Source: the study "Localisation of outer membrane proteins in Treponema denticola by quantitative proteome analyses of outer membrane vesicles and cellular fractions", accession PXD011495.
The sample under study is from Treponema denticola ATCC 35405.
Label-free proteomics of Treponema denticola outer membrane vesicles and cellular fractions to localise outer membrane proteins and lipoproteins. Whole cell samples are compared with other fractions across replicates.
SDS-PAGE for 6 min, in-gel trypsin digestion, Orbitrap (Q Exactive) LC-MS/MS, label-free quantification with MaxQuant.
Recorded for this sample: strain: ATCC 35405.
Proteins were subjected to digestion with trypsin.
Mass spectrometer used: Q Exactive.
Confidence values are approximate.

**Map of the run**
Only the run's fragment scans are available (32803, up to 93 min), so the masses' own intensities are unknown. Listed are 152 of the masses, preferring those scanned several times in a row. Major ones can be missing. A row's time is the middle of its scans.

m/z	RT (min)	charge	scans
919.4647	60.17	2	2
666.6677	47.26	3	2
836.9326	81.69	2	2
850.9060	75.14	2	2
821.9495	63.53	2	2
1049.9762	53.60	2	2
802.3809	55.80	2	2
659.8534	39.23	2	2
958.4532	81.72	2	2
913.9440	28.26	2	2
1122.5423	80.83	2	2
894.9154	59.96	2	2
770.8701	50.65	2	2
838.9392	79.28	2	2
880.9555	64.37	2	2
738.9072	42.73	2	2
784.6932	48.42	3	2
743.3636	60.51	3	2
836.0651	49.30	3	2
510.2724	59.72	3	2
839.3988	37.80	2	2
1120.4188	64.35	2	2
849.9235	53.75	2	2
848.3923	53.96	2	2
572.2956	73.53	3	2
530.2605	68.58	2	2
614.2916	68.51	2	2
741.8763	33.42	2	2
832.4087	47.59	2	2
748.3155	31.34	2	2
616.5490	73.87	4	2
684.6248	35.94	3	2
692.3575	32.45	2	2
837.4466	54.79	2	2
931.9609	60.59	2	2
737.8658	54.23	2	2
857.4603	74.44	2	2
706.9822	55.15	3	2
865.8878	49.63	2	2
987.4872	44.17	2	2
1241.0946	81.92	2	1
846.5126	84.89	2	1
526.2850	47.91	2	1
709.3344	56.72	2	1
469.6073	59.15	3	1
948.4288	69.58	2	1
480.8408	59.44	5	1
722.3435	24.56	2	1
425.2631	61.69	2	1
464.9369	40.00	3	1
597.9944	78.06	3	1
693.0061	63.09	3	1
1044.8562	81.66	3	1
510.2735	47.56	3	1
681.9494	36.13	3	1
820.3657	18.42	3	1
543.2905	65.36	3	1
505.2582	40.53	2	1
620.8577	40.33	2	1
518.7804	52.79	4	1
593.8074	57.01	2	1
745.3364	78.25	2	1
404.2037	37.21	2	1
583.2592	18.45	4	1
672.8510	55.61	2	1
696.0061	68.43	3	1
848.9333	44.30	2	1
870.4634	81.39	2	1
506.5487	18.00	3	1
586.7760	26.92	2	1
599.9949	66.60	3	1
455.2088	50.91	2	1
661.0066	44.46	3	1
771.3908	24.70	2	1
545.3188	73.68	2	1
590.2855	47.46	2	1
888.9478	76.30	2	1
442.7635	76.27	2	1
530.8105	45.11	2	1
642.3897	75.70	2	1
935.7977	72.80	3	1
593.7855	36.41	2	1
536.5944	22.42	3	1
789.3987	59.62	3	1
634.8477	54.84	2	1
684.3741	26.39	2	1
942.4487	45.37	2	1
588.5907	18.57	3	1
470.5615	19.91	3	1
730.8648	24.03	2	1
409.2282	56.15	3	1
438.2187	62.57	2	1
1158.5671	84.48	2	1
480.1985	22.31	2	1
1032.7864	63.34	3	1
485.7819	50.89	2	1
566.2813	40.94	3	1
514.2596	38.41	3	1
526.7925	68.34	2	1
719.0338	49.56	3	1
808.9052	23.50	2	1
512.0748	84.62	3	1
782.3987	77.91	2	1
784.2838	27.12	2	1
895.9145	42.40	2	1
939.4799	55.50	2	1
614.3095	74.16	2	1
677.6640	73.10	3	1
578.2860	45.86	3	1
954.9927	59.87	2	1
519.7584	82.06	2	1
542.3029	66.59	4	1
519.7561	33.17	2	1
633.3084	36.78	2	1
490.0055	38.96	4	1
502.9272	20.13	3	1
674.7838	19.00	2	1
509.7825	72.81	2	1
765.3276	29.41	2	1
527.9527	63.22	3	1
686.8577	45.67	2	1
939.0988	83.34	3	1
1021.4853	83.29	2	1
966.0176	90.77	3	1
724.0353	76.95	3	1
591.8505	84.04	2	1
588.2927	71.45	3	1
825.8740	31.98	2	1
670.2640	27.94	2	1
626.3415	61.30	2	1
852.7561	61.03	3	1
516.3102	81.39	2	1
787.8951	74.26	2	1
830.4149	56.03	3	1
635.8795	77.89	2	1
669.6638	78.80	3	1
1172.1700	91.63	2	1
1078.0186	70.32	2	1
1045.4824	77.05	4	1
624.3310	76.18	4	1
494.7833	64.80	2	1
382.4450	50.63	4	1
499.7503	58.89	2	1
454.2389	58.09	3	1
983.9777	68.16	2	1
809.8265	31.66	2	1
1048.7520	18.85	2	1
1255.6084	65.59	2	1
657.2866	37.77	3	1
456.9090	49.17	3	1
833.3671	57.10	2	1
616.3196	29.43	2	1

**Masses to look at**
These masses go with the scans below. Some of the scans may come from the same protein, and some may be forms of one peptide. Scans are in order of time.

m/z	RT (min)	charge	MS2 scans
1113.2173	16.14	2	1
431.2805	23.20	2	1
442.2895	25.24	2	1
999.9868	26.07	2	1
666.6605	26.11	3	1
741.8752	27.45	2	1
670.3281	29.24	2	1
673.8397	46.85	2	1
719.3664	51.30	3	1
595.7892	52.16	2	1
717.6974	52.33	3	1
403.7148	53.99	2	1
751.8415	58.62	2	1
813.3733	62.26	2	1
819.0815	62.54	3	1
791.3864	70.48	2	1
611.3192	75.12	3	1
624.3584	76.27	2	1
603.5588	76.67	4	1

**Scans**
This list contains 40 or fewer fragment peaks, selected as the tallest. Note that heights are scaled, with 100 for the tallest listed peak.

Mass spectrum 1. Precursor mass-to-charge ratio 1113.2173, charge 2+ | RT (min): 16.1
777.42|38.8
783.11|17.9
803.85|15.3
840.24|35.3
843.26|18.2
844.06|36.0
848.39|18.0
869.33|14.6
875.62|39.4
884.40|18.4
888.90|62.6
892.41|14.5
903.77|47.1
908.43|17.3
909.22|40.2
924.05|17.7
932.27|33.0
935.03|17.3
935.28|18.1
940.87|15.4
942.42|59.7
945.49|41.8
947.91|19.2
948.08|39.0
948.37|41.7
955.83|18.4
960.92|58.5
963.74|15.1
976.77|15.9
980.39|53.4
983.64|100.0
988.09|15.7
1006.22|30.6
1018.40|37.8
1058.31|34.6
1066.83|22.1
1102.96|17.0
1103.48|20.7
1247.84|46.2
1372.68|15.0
Rank 1: unassigned

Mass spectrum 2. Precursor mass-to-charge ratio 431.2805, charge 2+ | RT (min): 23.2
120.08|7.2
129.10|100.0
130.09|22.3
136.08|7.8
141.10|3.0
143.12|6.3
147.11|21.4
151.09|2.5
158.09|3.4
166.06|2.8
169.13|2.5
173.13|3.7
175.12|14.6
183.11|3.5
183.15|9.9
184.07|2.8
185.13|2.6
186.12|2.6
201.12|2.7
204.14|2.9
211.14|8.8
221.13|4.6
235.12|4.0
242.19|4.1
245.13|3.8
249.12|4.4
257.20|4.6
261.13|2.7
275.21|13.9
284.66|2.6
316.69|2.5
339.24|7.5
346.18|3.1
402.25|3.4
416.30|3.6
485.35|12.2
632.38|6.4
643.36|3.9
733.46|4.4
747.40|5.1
Rank 1: KTFPIKK
Reliability: fair
Source protein: Membrane protein, putative (TDE_0336, Q73QV7), if the peptide is right
Peak annotations:
120.08|7.2 "immonium F"
129.10|100.0 "y1-H2O"
130.09|22.3 "y1-NH3"
136.08|7.8 "unassigned"
141.10|3.0 "unassigned"
143.12|6.3 "unassigned"
147.11|21.4 "y1"
151.09|2.5 "unassigned"
158.09|3.4 "unassigned"
166.06|2.8 "unassigned"
169.13|2.5 "unassigned"
173.13|3.7 "unassigned"
175.12|14.6 "unassigned"
183.11|3.5 "unassigned"
183.15|9.9 "unassigned"
184.07|2.8 "unassigned"
185.13|2.6 "unassigned"
186.12|2.6 "unassigned"
201.12|2.7 "unassigned"
204.14|2.9 "unassigned"
211.14|8.8 "unassigned"
221.13|4.6 "unassigned"
235.12|4.0 "unassigned"
242.19|4.1 "unassigned"
245.13|3.8 "unassigned"
249.12|4.4 "unassigned"
257.20|4.6 "y2-H2O"
261.13|2.7 "unassigned"
275.21|13.9 "y2"
284.66|2.6 "unassigned"
316.69|2.5 "unassigned"
339.24|7.5 "int(PIK)"
346.18|3.1 "int(TFP)"
402.25|3.4 "unassigned"
416.30|3.6 "unassigned"
485.35|12.2 "y4"
632.38|6.4 "unassigned"
643.36|3.9 "unassigned"
733.46|4.4 "y6"
747.40|5.1 "unassigned"

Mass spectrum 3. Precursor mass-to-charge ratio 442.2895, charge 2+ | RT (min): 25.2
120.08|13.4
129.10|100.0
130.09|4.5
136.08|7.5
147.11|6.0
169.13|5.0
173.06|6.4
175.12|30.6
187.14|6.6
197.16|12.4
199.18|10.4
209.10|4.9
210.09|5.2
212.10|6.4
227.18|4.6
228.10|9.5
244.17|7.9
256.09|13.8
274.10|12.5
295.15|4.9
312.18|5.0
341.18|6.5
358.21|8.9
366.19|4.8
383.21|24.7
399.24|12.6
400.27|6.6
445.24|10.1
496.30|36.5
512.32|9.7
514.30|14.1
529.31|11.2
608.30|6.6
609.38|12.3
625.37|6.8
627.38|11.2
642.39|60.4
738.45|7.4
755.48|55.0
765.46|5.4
Rank 1: KLLERPK
Reliability: firm
Source protein: Ion-translocating oxidoreductase complex subunit E (nqrD, Q73PG4)
Peak annotations:
120.08|13.4 "unassigned"
129.10|100.0 "y1-H2O"
130.09|4.5 "y1-NH3"
136.08|7.5 "unassigned"
147.11|6.0 "y1"
169.13|5.0 "unassigned"
173.06|6.4 "unassigned"
175.12|30.6 "unassigned"
187.14|6.6 "unassigned"
197.16|12.4 "unassigned"
199.18|10.4 "unassigned"
209.10|4.9 "unassigned"
210.09|5.2 "unassigned"
212.10|6.4 "unassigned"
227.18|4.6 "unassigned"
228.10|9.5 "unassigned"
244.17|7.9 "y2"
256.09|13.8 "unassigned"
274.10|12.5 "unassigned"
295.15|4.9 "unassigned"
312.18|5.0 "unassigned"
341.18|6.5 "unassigned"
358.21|8.9 "unassigned"
366.19|4.8 "unassigned"
383.21|24.7 "unassigned"
399.24|12.6 "int(LER)"
400.27|6.6 "y3"
445.24|10.1 "unassigned"
496.30|36.5 "unassigned"
512.32|9.7 "unassigned"
514.30|14.1 "unassigned"
529.31|11.2 "y4"
608.30|6.6 "unassigned"
609.38|12.3 "unassigned"
625.37|6.8 "y5-NH3"
627.38|11.2 "unassigned"
642.39|60.4 "y5"
738.45|7.4 "y6-NH3"
755.48|55.0 "y6"
765.46|5.4 "unassigned"
Looks chimeric with: DGTIIAHR [z=2] - b2 173.06, y1 175.12, b3 274.10, y2 312.18, y3 383.21, y4 496.30, y5 609.38

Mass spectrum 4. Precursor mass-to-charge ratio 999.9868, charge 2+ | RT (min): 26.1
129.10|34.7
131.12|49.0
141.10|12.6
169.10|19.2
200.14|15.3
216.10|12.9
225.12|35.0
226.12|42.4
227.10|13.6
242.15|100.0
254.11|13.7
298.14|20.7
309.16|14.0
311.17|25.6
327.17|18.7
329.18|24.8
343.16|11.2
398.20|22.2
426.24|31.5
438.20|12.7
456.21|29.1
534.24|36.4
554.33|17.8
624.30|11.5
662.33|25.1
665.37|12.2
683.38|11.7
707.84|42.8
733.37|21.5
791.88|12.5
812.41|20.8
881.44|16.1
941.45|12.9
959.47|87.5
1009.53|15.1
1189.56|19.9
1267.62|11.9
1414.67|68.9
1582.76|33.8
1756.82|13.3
Rank 1: IQSSPAPQTEPEAKKEEE as its M+1 isotope
Reliability: firm
Source protein: Ion-translocating oxidoreductase complex subunit E (nqrD, Q73PG4)
Peak annotations:
129.10|34.7 "unassigned"
131.12|49.0 "unassigned"
141.10|12.6 "int(PA-CO)"
169.10|19.2 "int(PA)"
200.14|15.3 "int(AK)"
216.10|12.9 "int(QS)"
225.12|35.0 "b2-NH3"
226.12|42.4 "int(PQ)"
227.10|13.6 "int(EP)"
242.15|100.0 "b2"
254.11|13.7 "unassigned"
298.14|20.7 "int(PEA)"
309.16|14.0 "int(PQT-H2O)"
311.17|25.6 "b3-H2O"
327.17|18.7 "int(PQT)"
329.18|24.8 "b3"
343.16|11.2 "int(SSPA)"
398.20|22.2 "b4-H2O"
426.24|31.5 "int(PEAK)"
438.20|12.7 "unassigned"
456.21|29.1 "int(PQTE)"
534.24|36.4 "y4"
554.33|17.8 "int(PEAKK)"
624.30|11.5 "int(PAPQTE)"
662.33|25.1 "y5"
665.37|12.2 "unassigned"
683.38|11.7 "unassigned"
707.84|42.8 "y12^2"
733.37|21.5 "y6"
791.88|12.5 "y14^2"
812.41|20.8 "unassigned"
881.44|16.1 "unassigned"
941.45|12.9 "y8-H2O"
959.47|87.5 "y8"
1009.53|15.1 "unassigned"
1189.56|19.9 "y10"
1267.62|11.9 "unassigned"
1414.67|68.9 "y12"
1582.76|33.8 "y14"
1756.82|13.3 "y16"

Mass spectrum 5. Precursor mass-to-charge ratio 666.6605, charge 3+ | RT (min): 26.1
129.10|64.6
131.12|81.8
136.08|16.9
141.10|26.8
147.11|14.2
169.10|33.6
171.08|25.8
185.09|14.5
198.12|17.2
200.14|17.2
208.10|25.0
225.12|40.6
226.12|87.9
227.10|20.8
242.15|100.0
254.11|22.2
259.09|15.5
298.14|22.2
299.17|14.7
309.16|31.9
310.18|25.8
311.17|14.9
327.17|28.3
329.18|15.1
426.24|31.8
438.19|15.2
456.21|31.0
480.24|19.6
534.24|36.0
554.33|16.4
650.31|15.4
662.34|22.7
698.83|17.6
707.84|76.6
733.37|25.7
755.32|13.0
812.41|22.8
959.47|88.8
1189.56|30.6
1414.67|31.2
Rank 1: IQSSPAPQTEPEAKKEEE
Reliability: good
Source protein: Ion-translocating oxidoreductase complex subunit E (nqrD, Q73PG4)
Peak annotations:
129.10|64.6 "unassigned"
131.12|81.8 "unassigned"
136.08|16.9 "unassigned"
141.10|26.8 "int(PA-CO)"
147.11|14.2 "unassigned"
169.10|33.6 "int(PA)"
171.08|25.8 "unassigned"
185.09|14.5 "int(SP)"
198.12|17.2 "int(PQ-CO)"
200.14|17.2 "int(AK)"
208.10|25.0 "unassigned"
225.12|40.6 "b2-NH3"
226.12|87.9 "int(PQ)"
227.10|20.8 "int(EP)"
242.15|100.0 "b2"
254.11|22.2 "unassigned"
259.09|15.5 "y2-H2O"
298.14|22.2 "int(PEA)"
299.17|14.7 "unassigned"
309.16|31.9 "int(PQT-H2O)"
310.18|25.8 "unassigned"
311.17|14.9 "b3-H2O"
327.17|28.3 "int(PQT)"
329.18|15.1 "b3"
426.24|31.8 "int(PEAK)"
438.19|15.2 "unassigned"
456.21|31.0 "int(PQTE)"
480.24|19.6 "y8^2"
534.24|36.0 "y4"
554.33|16.4 "int(PEAKK)"
650.31|15.4 "y11-H2O^2"
662.34|22.7 "y5"
698.83|17.6 "y12-H2O^2"
707.84|76.6 "y12^2"
733.37|25.7 "y6"
755.32|13.0 "unassigned"
812.41|22.8 "unassigned"
959.47|88.8 "y8"
1189.56|30.6 "y10"
1414.67|31.2 "y12"

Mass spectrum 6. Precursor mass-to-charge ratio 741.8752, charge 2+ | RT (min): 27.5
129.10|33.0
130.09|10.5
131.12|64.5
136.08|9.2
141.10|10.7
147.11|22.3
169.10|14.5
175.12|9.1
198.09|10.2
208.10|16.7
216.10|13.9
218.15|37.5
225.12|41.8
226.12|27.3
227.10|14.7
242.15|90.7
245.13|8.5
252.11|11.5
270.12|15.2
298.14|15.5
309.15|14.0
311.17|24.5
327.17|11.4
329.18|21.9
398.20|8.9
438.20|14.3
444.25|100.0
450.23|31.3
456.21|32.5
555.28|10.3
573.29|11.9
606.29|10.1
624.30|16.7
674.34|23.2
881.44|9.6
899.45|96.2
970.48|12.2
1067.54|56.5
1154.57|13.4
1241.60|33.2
Compared with scan 5, the neutral mass is about 515.22 Da lighter. Recurring here: that scan's b2 and b3. Moved by the same mass: scan 5's y5 to 147.11 (y1 here), y6 to 218.15 (y2 here), y8 to 444.25 (y4 here), y10 to 674.34 (y6 here), y12 to 899.45 (y8 here).
Rank 1: IQSSPAPQTEPEAK
Reliability: firm
Source protein: Ion-translocating oxidoreductase complex subunit E (nqrD, Q73PG4)
Peak annotations:
129.10|33.0 "y1-H2O"
130.09|10.5 "y1-NH3"
131.12|64.5 "unassigned"
136.08|9.2 "unassigned"
141.10|10.7 "int(PA-CO)"
147.11|22.3 "y1"
169.10|14.5 "int(PA)"
175.12|9.1 "unassigned"
198.09|10.2 "int(QS-H2O)"
208.10|16.7 "unassigned"
216.10|13.9 "int(QS)"
218.15|37.5 "y2"
225.12|41.8 "b2-NH3"
226.12|27.3 "int(PQ)"
227.10|14.7 "int(EP)"
242.15|90.7 "b2"
245.13|8.5 "unassigned"
252.11|11.5 "unassigned"
270.12|15.2 "unassigned"
298.14|15.5 "int(PEA)"
309.15|14.0 "int(PQT-H2O)"
311.17|24.5 "b3-H2O"
327.17|11.4 "int(PQT)"
329.18|21.9 "b3"
398.20|8.9 "b4-H2O"
438.20|14.3 "unassigned"
444.25|100.0 "y4"
450.23|31.3 "y8^2"
456.21|32.5 "int(PQTE)"
555.28|10.3 "y5-H2O"
573.29|11.9 "y5"
606.29|10.1 "unassigned"
624.30|16.7 "int(PAPQTE)"
674.34|23.2 "y6"
881.44|9.6 "y8-H2O"
899.45|96.2 "y8"
970.48|12.2 "y9"
1067.54|56.5 "y10"
1154.57|13.4 "y11"
1241.60|33.2 "y12"

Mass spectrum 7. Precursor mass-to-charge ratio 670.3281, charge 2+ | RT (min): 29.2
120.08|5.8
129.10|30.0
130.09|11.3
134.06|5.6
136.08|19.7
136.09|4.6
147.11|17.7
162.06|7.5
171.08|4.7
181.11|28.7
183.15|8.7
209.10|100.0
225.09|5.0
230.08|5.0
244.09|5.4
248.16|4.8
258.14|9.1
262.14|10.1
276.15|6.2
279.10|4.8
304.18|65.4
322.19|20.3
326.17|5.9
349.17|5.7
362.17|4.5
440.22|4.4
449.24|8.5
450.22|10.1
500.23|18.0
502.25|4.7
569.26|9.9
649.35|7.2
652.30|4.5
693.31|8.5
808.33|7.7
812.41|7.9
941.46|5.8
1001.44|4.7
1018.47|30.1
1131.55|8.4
Rank 1: HAIPIDNETSDK
Reliability: firm
Source protein: Membrane protein, putative (TDE_0336, Q73QV7)
Peak annotations:
120.08|5.8 "unassigned"
129.10|30.0 "y1-H2O"
130.09|11.3 "y1-NH3"
134.06|5.6 "unassigned"
136.08|19.7 "unassigned"
136.09|4.6 "unassigned"
147.11|17.7 "y1"
162.06|7.5 "unassigned"
171.08|4.7 "unassigned"
181.11|28.7 "a2"
183.15|8.7 "unassigned"
209.10|100.0 "b2"
225.09|5.0 "unassigned"
230.08|5.0 "int(DN)"
244.09|5.4 "int(NE)"
248.16|4.8 "unassigned"
258.14|9.1 "unassigned"
262.14|10.1 "y2"
276.15|6.2 "unassigned"
279.10|4.8 "unassigned"
304.18|65.4 "b3-H2O"
322.19|20.3 "b3"
326.17|5.9 "int(PID)"
349.17|5.7 "y3"
362.17|4.5 "unassigned"
440.22|4.4 "int(PIDN)"
449.24|8.5 "unassigned"
450.22|10.1 "y4"
500.23|18.0 "unassigned"
502.25|4.7 "unassigned"
569.26|9.9 "int(PIDNE)"
649.35|7.2 "unassigned"
652.30|4.5 "unassigned"
693.31|8.5 "y6"
808.33|7.7 "y7"
812.41|7.9 "unassigned"
941.46|5.8 "unassigned"
1001.44|4.7 "y9-NH3"
1018.47|30.1 "y9"
1131.55|8.4 "y10"

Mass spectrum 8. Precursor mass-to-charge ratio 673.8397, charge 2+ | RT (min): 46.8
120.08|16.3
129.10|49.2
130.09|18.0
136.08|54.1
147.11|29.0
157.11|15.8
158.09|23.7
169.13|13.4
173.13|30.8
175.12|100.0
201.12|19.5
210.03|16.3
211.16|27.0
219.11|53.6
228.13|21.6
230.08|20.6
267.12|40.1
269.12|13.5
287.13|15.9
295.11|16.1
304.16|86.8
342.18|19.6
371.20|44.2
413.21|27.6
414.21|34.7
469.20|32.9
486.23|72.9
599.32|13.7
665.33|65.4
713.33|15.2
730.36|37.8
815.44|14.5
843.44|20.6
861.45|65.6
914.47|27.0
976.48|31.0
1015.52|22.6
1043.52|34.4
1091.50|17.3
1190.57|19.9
Rank 1: RVDDIMIAEER
Reliability: firm
Source protein: TPR domain protein (TDE_1206, Q73NE7)
Peak annotations:
120.08|16.3 "unassigned"
129.10|49.2 "unassigned"
130.09|18.0 "unassigned"
136.08|54.1 "unassigned"
147.11|29.0 "unassigned"
157.11|15.8 "y1-H2O"
158.09|23.7 "y1-NH3"
169.13|13.4 "unassigned"
173.13|30.8 "unassigned"
175.12|100.0 "y1"
201.12|19.5 "unassigned"
210.03|16.3 "unassigned"
211.16|27.0 "unassigned"
219.11|53.6 "unassigned"
228.13|21.6 "unassigned"
230.08|20.6 "unassigned"
267.12|40.1 "unassigned"
269.12|13.5 "unassigned"
287.13|15.9 "y2-NH3"
295.11|16.1 "unassigned"
304.16|86.8 "y2"
342.18|19.6 "unassigned"
371.20|44.2 "b3"
413.21|27.6 "b7-H2O^2"
414.21|34.7 "unassigned"
469.20|32.9 "b4-NH3"
486.23|72.9 "b4"
599.32|13.7 "b5"
665.33|65.4 "p-NH3^2"
713.33|15.2 "b6-NH3"
730.36|37.8 "b6"
815.44|14.5 "a7"
843.44|20.6 "b7"
861.45|65.6 "y7"
914.47|27.0 "b8"
976.48|31.0 "y8"
1015.52|22.6 "a9"
1043.52|34.4 "b9"
1091.50|17.3 "y9"
1190.57|19.9 "y10"

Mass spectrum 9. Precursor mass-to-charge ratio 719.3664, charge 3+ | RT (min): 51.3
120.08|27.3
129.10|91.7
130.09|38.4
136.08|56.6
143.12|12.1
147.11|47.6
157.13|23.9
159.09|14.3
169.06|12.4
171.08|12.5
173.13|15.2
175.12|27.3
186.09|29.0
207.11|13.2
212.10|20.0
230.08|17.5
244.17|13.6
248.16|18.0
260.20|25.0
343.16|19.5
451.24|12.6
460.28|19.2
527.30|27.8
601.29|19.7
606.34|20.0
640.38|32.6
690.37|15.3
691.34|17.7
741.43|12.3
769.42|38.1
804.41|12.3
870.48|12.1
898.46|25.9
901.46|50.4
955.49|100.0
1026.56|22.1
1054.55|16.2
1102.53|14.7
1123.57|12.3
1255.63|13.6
Rank 1: RLQELEEGVSNPNTEAELK
Reliability: firm
Source protein: TPR domain protein (TDE_1206, Q73NE7)
Peak annotations:
120.08|27.3 "unassigned"
129.10|91.7 "y1-H2O"
130.09|38.4 "y1-NH3"
136.08|56.6 "unassigned"
143.12|12.1 "unassigned"
147.11|47.6 "y1"
157.13|23.9 "unassigned"
159.09|14.3 "unassigned"
169.06|12.4 "unassigned"
171.08|12.5 "unassigned"
173.13|15.2 "unassigned"
175.12|27.3 "unassigned"
186.09|29.0 "unassigned"
207.11|13.2 "unassigned"
212.10|20.0 "int(NP)"
230.08|17.5 "unassigned"
244.17|13.6 "unassigned"
248.16|18.0 "unassigned"
260.20|25.0 "y2"
343.16|19.5 "unassigned"
451.24|12.6 "y8^2"
460.28|19.2 "y4"
527.30|27.8 "b4"
601.29|19.7 "unassigned"
606.34|20.0 "unassigned"
640.38|32.6 "b5"
690.37|15.3 "y6"
691.34|17.7 "unassigned"
741.43|12.3 "a6"
769.42|38.1 "b6"
804.41|12.3 "y7"
870.48|12.1 "unassigned"
898.46|25.9 "b7"
901.46|50.4 "y8"
955.49|100.0 "b8"
1026.56|22.1 "a9"
1054.55|16.2 "b9"
1102.53|14.7 "y10"
1123.57|12.3 "b10-H2O"
1255.63|13.6 "b11"

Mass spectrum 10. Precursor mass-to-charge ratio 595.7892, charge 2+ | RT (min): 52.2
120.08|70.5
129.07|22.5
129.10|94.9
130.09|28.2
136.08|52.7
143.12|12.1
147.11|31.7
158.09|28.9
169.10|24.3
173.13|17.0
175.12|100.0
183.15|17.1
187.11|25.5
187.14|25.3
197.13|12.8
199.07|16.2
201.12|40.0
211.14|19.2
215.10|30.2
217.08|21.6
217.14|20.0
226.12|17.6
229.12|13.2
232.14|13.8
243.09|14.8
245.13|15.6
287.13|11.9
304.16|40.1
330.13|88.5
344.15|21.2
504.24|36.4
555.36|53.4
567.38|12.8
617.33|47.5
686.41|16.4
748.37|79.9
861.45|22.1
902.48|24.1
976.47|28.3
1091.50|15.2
Compared with scan 8, this peptide measures about 156.10 Da lighter. Shared peaks include that scan's y1, y2, y7, y8 and y9. Shifted by that mass: scan 8's b3 to 215.10 (b2 here), b4 to 330.13 (b3 here).
Rank 1: VDDIMIAEER
Reliability: firm
Source protein: TPR domain protein (TDE_1206, Q73NE7)
Peak annotations:
120.08|70.5 "unassigned"
129.07|22.5 "unassigned"
129.10|94.9 "unassigned"
130.09|28.2 "unassigned"
136.08|52.7 "unassigned"
143.12|12.1 "unassigned"
147.11|31.7 "unassigned"
158.09|28.9 "y1-NH3"
169.10|24.3 "unassigned"
173.13|17.0 "unassigned"
175.12|100.0 "y1"
183.15|17.1 "unassigned"
187.11|25.5 "a2"
187.14|25.3 "unassigned"
197.13|12.8 "unassigned"
199.07|16.2 "unassigned"
201.12|40.0 "int(DI-CO)"
211.14|19.2 "unassigned"
215.10|30.2 "b2"
217.08|21.6 "unassigned"
217.14|20.0 "int(IM-CO)"
226.12|17.6 "unassigned"
229.12|13.2 "int(DI)"
232.14|13.8 "unassigned"
243.09|14.8 "unassigned"
245.13|15.6 "int(IM)"
287.13|11.9 "y2-NH3"
304.16|40.1 "y2"
330.13|88.5 "b3"
344.15|21.2 "int(DDI)"
504.24|36.4 "y4"
555.36|53.4 "unassigned"
567.38|12.8 "unassigned"
617.33|47.5 "y5"
686.41|16.4 "unassigned"
748.37|79.9 "y6"
861.45|22.1 "y7"
902.48|24.1 "unassigned"
976.47|28.3 "y8"
1091.50|15.2 "y9"

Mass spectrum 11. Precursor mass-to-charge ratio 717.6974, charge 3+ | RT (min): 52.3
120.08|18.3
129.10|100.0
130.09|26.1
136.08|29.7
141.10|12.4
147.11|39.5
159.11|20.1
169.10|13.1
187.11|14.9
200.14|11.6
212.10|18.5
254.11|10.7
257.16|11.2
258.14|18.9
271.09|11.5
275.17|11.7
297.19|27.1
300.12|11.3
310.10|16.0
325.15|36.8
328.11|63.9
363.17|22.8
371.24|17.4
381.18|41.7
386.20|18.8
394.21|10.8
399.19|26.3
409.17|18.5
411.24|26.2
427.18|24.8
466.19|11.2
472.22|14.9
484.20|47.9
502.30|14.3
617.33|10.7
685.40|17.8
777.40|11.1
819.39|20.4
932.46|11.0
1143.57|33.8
Rank 1: no confident match

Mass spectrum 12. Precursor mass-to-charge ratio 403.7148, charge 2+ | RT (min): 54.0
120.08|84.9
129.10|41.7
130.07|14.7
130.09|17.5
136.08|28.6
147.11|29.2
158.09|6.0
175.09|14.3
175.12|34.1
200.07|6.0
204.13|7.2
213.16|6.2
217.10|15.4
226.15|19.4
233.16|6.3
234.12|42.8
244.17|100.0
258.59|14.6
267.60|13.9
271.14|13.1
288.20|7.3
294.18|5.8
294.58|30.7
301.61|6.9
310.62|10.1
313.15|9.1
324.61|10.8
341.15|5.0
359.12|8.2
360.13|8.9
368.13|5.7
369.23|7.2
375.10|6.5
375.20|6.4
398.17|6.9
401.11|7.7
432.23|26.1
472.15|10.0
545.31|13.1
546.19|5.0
Rank 1: NFLGMPK
Reliability: firm
Source protein: DUF2141 domain-containing protein (TDE_1661, Q73M49)
Peak annotations:
120.08|84.9 "immonium F"
129.10|41.7 "y1-H2O"
130.07|14.7 "unassigned"
130.09|17.5 "y1-NH3"
136.08|28.6 "unassigned"
147.11|29.2 "y1"
158.09|6.0 "unassigned"
175.09|14.3 "unassigned"
175.12|34.1 "unassigned"
200.07|6.0 "unassigned"
204.13|7.2 "unassigned"
213.16|6.2 "unassigned"
217.10|15.4 "unassigned"
226.15|19.4 "y2-H2O"
233.16|6.3 "unassigned"
234.12|42.8 "a2"
244.17|100.0 "y2"
258.59|14.6 "unassigned"
267.60|13.9 "unassigned"
271.14|13.1 "unassigned"
288.20|7.3 "unassigned"
294.18|5.8 "unassigned"
294.58|30.7 "unassigned"
301.61|6.9 "unassigned"
310.62|10.1 "unassigned"
313.15|9.1 "unassigned"
324.61|10.8 "unassigned"
341.15|5.0 "unassigned"
359.12|8.2 "unassigned"
360.13|8.9 "unassigned"
368.13|5.7 "unassigned"
369.23|7.2 "unassigned"
375.10|6.5 "unassigned"
375.20|6.4 "b3"
398.17|6.9 "unassigned"
401.11|7.7 "unassigned"
432.23|26.1 "b4"
472.15|10.0 "unassigned"
545.31|13.1 "y5"
546.19|5.0 "unassigned"

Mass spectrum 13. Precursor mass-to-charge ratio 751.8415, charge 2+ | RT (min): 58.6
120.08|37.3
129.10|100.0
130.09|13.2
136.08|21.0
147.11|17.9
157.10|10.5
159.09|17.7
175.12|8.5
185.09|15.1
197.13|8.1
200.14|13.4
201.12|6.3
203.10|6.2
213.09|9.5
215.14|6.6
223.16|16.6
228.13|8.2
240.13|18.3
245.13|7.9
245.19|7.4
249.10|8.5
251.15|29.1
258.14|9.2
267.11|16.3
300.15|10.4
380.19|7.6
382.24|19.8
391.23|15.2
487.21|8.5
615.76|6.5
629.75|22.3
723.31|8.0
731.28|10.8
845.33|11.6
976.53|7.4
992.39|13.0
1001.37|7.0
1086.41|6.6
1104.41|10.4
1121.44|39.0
Rank 1: KENDEDNFEHLI
Reliability: firm
Source protein: Membrane protein, putative (TDE_0336, Q73QV7)
Peak annotations:
120.08|37.3 "immonium F"
129.10|100.0 "unassigned"
130.09|13.2 "unassigned"
136.08|21.0 "unassigned"
147.11|17.9 "unassigned"
157.10|10.5 "unassigned"
159.09|17.7 "unassigned"
175.12|8.5 "unassigned"
185.09|15.1 "unassigned"
197.13|8.1 "unassigned"
200.14|13.4 "unassigned"
201.12|6.3 "unassigned"
203.10|6.2 "unassigned"
213.09|9.5 "unassigned"
215.14|6.6 "unassigned"
223.16|16.6 "unassigned"
228.13|8.2 "unassigned"
240.13|18.3 "b2-H2O"
245.13|7.9 "unassigned"
245.19|7.4 "y2"
249.10|8.5 "unassigned"
251.15|29.1 "unassigned"
258.14|9.2 "b2"
267.11|16.3 "unassigned"
300.15|10.4 "unassigned"
380.19|7.6 "int(EHL)"
382.24|19.8 "y3"
391.23|15.2 "unassigned"
487.21|8.5 "b4"
615.76|6.5 "unassigned"
629.75|22.3 "b10^2"
723.31|8.0 "unassigned"
731.28|10.8 "b6"
845.33|11.6 "b7"
976.53|7.4 "unassigned"
992.39|13.0 "b8"
1001.37|7.0 "unassigned"
1086.41|6.6 "unassigned"
1104.41|10.4 "b9-NH3"
1121.44|39.0 "b9"

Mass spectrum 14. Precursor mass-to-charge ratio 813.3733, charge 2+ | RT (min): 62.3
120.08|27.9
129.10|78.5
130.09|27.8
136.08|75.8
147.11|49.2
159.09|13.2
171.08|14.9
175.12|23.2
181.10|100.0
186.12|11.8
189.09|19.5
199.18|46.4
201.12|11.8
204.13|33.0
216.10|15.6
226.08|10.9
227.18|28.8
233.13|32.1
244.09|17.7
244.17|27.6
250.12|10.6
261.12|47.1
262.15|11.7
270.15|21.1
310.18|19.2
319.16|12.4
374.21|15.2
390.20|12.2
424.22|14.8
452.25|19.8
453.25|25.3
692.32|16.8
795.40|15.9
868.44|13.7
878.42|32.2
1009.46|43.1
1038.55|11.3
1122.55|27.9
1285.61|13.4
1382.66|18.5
Rank 1: NEPYIMSVATEESR
Reliability: good
Source protein: Precorrin-6X reductase, putative (TDE_0624, Q73Q20)
Peak annotations:
120.08|27.9 "unassigned"
129.10|78.5 "unassigned"
130.09|27.8 "unassigned"
136.08|75.8 "immonium Y"
147.11|49.2 "unassigned"
159.09|13.2 "unassigned"
171.08|14.9 "unassigned"
175.12|23.2 "y1"
181.10|100.0 "unassigned"
186.12|11.8 "unassigned"
189.09|19.5 "unassigned"
199.18|46.4 "unassigned"
201.12|11.8 "unassigned"
204.13|33.0 "unassigned"
216.10|15.6 "a2"
226.08|10.9 "b2-H2O"
227.18|28.8 "unassigned"
233.13|32.1 "unassigned"
244.09|17.7 "b2"
244.17|27.6 "unassigned"
250.12|10.6 "unassigned"
261.12|47.1 "unassigned"
262.15|11.7 "y2"
270.15|21.1 "unassigned"
310.18|19.2 "unassigned"
319.16|12.4 "unassigned"
374.21|15.2 "int(PYI)"
390.20|12.2 "unassigned"
424.22|14.8 "unassigned"
452.25|19.8 "unassigned"
453.25|25.3 "unassigned"
692.32|16.8 "y6"
795.40|15.9 "unassigned"
868.44|13.7 "unassigned"
878.42|32.2 "y8"
1009.46|43.1 "y9"
1038.55|11.3 "unassigned"
1122.55|27.9 "y10"
1285.61|13.4 "y11"
1382.66|18.5 "y12"

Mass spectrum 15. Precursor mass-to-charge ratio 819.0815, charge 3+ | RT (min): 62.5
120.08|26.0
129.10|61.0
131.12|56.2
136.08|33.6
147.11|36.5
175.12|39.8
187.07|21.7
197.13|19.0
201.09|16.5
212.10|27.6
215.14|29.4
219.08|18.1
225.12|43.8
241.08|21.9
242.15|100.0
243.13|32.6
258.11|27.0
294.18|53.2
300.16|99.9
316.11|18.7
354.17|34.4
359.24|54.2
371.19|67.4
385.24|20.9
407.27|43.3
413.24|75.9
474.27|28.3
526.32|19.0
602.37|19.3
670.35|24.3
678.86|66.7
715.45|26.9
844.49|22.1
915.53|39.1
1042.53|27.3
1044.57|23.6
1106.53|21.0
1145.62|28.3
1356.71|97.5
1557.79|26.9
Rank 1: LQELEEGVSNPNTEAELKDAIR
Reliability: firm
Source protein: TPR domain protein (TDE_1206, Q73NE7)
Peak annotations:
120.08|26.0 "unassigned"
129.10|61.0 "unassigned"
131.12|56.2 "unassigned"
136.08|33.6 "unassigned"
147.11|36.5 "unassigned"
175.12|39.8 "y1"
187.07|21.7 "int(EG)"
197.13|19.0 "unassigned"
201.09|16.5 "int(EA)"
212.10|27.6 "int(NP)"
215.14|29.4 "int(EL-CO)"
219.08|18.1 "unassigned"
225.12|43.8 "b2-NH3"
241.08|21.9 "unassigned"
242.15|100.0 "b2"
243.13|32.6 "int(EL)"
258.11|27.0 "int(QE)"
294.18|53.2 "unassigned"
300.16|99.9 "int(DAI)"
316.11|18.7 "int(EEG)"
354.17|34.4 "b3-NH3"
359.24|54.2 "y3"
371.19|67.4 "b3"
385.24|20.9 "unassigned"
407.27|43.3 "unassigned"
413.24|75.9 "unassigned"
474.27|28.3 "y4"
526.32|19.0 "unassigned"
602.37|19.3 "y5"
670.35|24.3 "unassigned"
678.86|66.7 "y12^2"
715.45|26.9 "y6"
844.49|22.1 "y7"
915.53|39.1 "y8"
1042.53|27.3 "unassigned"
1044.57|23.6 "y9"
1106.53|21.0 "unassigned"
1145.62|28.3 "y10"
1356.71|97.5 "y12"
1557.79|26.9 "y14"

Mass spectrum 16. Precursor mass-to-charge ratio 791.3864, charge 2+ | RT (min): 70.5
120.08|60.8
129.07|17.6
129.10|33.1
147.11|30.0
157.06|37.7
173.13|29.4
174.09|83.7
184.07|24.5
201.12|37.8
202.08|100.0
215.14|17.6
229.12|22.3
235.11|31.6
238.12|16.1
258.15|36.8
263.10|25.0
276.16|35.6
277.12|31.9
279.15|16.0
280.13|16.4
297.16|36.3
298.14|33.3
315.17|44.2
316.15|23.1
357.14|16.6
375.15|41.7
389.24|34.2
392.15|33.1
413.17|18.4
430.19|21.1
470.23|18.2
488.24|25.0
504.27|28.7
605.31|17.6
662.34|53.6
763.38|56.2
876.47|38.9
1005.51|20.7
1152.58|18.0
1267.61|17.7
Rank 1: NSLDFELTGTDIEK
Reliability: firm
Source protein: TPR domain protein (TDE_1206, Q73NE7)
Peak annotations:
120.08|60.8 "immonium F"
129.07|17.6 "unassigned"
129.10|33.1 "y1-H2O"
147.11|30.0 "y1"
157.06|37.7 "unassigned"
173.13|29.4 "int(SL-CO)"
174.09|83.7 "a2"
184.07|24.5 "b2-H2O"
201.12|37.8 "int(SL)"
202.08|100.0 "b2"
215.14|17.6 "int(LT)"
229.12|22.3 "int(LD)"
235.11|31.6 "int(DF-CO)"
238.12|16.1 "unassigned"
258.15|36.8 "y2-H2O"
263.10|25.0 "int(DF)"
276.16|35.6 "y2"
277.12|31.9 "int(FE)"
279.15|16.0 "unassigned"
280.13|16.4 "unassigned"
297.16|36.3 "b3-H2O"
298.14|33.3 "b3-NH3"
315.17|44.2 "b3"
316.15|23.1 "int(SLD)"
357.14|16.6 "unassigned"
375.15|41.7 "int(TGTD)"
389.24|34.2 "y3"
392.15|33.1 "int(DFE)"
413.17|18.4 "b4-NH3"
430.19|21.1 "b4"
470.23|18.2 "unassigned"
488.24|25.0 "unassigned"
504.27|28.7 "y4"
605.31|17.6 "y5"
662.34|53.6 "y6"
763.38|56.2 "y7"
876.47|38.9 "y8"
1005.51|20.7 "y9"
1152.58|18.0 "y10"
1267.61|17.7 "y11"

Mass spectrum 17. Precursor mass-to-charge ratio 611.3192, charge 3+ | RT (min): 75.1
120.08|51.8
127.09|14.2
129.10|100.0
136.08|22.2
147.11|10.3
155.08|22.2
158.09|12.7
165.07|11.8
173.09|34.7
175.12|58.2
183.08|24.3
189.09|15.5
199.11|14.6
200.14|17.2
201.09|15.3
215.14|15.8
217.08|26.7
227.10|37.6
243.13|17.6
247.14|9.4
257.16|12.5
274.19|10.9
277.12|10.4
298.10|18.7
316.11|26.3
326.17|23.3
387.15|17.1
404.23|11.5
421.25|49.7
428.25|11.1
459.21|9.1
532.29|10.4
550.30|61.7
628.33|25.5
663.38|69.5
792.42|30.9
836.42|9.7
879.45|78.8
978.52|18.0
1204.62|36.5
Rank 1: no confident match

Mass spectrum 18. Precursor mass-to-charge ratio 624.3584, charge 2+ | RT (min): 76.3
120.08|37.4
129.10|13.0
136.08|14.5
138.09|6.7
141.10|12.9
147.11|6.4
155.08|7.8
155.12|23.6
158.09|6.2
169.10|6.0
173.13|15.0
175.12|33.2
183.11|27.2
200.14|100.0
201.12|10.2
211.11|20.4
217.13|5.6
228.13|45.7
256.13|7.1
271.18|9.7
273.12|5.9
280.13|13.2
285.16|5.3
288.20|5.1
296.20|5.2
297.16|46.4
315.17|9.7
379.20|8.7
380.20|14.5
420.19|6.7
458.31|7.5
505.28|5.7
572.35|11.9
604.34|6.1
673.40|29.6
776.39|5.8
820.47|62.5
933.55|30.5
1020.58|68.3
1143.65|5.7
Rank 1: NLSIFTNGIIR
Reliability: firm
Source protein: Ion-translocating oxidoreductase complex subunit E (nqrD, Q73PG4)
Peak annotations:
120.08|37.4 "immonium F"
129.10|13.0 "unassigned"
136.08|14.5 "unassigned"
138.09|6.7 "unassigned"
141.10|12.9 "unassigned"
147.11|6.4 "unassigned"
155.08|7.8 "unassigned"
155.12|23.6 "unassigned"
158.09|6.2 "y1-NH3"
169.10|6.0 "unassigned"
173.13|15.0 "int(LS-CO)"
175.12|33.2 "y1"
183.11|27.2 "int(LS-H2O)"
200.14|100.0 "a2"
201.12|10.2 "int(LS)"
211.11|20.4 "b2-NH3"
217.13|5.6 "unassigned"
228.13|45.7 "b2"
256.13|7.1 "unassigned"
271.18|9.7 "y2-NH3"
273.12|5.9 "int(TNG)"
280.13|13.2 "unassigned"
285.16|5.3 "int(NGI)"
288.20|5.1 "y2"
296.20|5.2 "unassigned"
297.16|46.4 "b3-H2O"
315.17|9.7 "b3"
379.20|8.7 "unassigned"
380.20|14.5 "unassigned"
420.19|6.7 "int(FTNG)"
458.31|7.5 "y4"
505.28|5.7 "unassigned"
572.35|11.9 "y5"
604.34|6.1 "unassigned"
673.40|29.6 "y6"
776.39|5.8 "unassigned"
820.47|62.5 "y7"
933.55|30.5 "y8"
1020.58|68.3 "y9"
1143.65|5.7 "unassigned"

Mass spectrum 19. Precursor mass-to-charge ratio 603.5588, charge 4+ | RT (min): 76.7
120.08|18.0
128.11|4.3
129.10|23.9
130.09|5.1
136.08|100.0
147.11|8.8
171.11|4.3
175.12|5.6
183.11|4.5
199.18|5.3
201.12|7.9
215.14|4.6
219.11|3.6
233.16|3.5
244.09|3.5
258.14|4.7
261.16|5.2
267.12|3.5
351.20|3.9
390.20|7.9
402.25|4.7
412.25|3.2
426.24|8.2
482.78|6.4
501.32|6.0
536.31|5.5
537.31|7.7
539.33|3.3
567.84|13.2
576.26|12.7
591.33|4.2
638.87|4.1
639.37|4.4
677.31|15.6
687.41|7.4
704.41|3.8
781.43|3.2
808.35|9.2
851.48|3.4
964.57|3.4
Rank 1: KPIDHLFLLGAAYYMTGENEK as its M+1 isotope
Reliability: firm
Source protein: TPR domain protein (TDE_1206, Q73NE7)
Peak annotations:
120.08|18.0 "immonium F"
128.11|4.3 "unassigned"
129.10|23.9 "y1-H2O"
130.09|5.1 "y1-NH3"
136.08|100.0 "immonium Y"
147.11|8.8 "y1"
171.11|4.3 "int(LG)"
175.12|5.6 "unassigned"
183.11|4.5 "unassigned"
199.18|5.3 "unassigned"
201.12|7.9 "unassigned"
215.14|4.6 "unassigned"
219.11|3.6 "unassigned"
233.16|3.5 "int(LF-CO)"
244.09|3.5 "int(EN)"
258.14|4.7 "y2-H2O"
261.16|5.2 "int(LF)"
267.12|3.5 "unassigned"
351.20|3.9 "unassigned"
390.20|7.9 "y3"
402.25|4.7 "unassigned"
412.25|3.2 "unassigned"
426.24|8.2 "b7^2"
482.78|6.4 "b8^2"
501.32|6.0 "unassigned"
536.31|5.5 "unassigned"
537.31|7.7 "unassigned"
539.33|3.3 "b9^2"
567.84|13.2 "b10^2"
576.26|12.7 "y5"
591.33|4.2 "b5"
638.87|4.1 "b12^2"
639.37|4.4 "b12^2 M+1"
677.31|15.6 "y6"
687.41|7.4 "unassigned"
704.41|3.8 "b6"
781.43|3.2 "unassigned"
808.35|9.2 "y7"
851.48|3.4 "b7"
964.57|3.4 "b8"

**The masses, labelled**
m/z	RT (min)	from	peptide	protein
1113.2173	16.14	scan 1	unknown	-
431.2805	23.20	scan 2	KTFPIKK (uncertain)	Membrane protein, putative (Q73QV7), if the peptide is right
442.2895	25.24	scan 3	KLLERPK	nqrD
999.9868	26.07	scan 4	IQSSPAPQTEPEAKKEEE as its M+1 isotope	nqrD
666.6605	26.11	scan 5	IQSSPAPQTEPEAKKEEE	nqrD
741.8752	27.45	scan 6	IQSSPAPQTEPEAK	nqrD
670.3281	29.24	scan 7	HAIPIDNETSDK	Membrane protein, putative (Q73QV7)
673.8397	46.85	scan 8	RVDDIMIAEER	TPR domain protein (Q73NE7)
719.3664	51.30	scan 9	RLQELEEGVSNPNTEAELK	TPR domain protein (Q73NE7)
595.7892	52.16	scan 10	VDDIMIAEER	TPR domain protein (Q73NE7)
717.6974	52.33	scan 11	unknown	-
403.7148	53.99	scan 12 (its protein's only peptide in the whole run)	NFLGMPK	DUF2141 domain-containing protein (Q73M49) (rests on one peptide)
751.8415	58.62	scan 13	KENDEDNFEHLI	Membrane protein, putative (Q73QV7)
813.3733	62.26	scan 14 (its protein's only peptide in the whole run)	NEPYIMSVATEESR	Precorrin-6X reductase, putative (Q73Q20) (rests on one peptide)
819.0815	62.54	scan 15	LQELEEGVSNPNTEAELKDAIR	TPR domain protein (Q73NE7)
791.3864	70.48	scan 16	NSLDFELTGTDIEK	TPR domain protein (Q73NE7)
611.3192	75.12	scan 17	unknown	-
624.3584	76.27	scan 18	NLSIFTNGIIR	nqrD
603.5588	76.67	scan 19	KPIDHLFLLGAAYYMTGENEK as its M+1 isotope	TPR domain protein (Q73NE7)

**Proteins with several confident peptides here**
- Scans 3, 4, 5, 6 and 18: 4 peptides of Ion-translocating oxidoreductase complex subunit E (nqrD, Q73PG4). These scans cover residues 3-13, 193-199 and 202-219 of its 219 residues.
- Scans 7 and 13: 2 peptides of Membrane protein, putative (TDE_0336, Q73QV7). These scans cover residues 199-210 and 361-372 of its 372 residues. Scan 2 may belong here too.
- Scans 8, 9, 10, 15, 16 and 19: 6 peptides of TPR domain protein (TDE_1206, Q73NE7). These scans cover residues 29-51, 56-66, 118-131 and 186-206 of its 240 residues.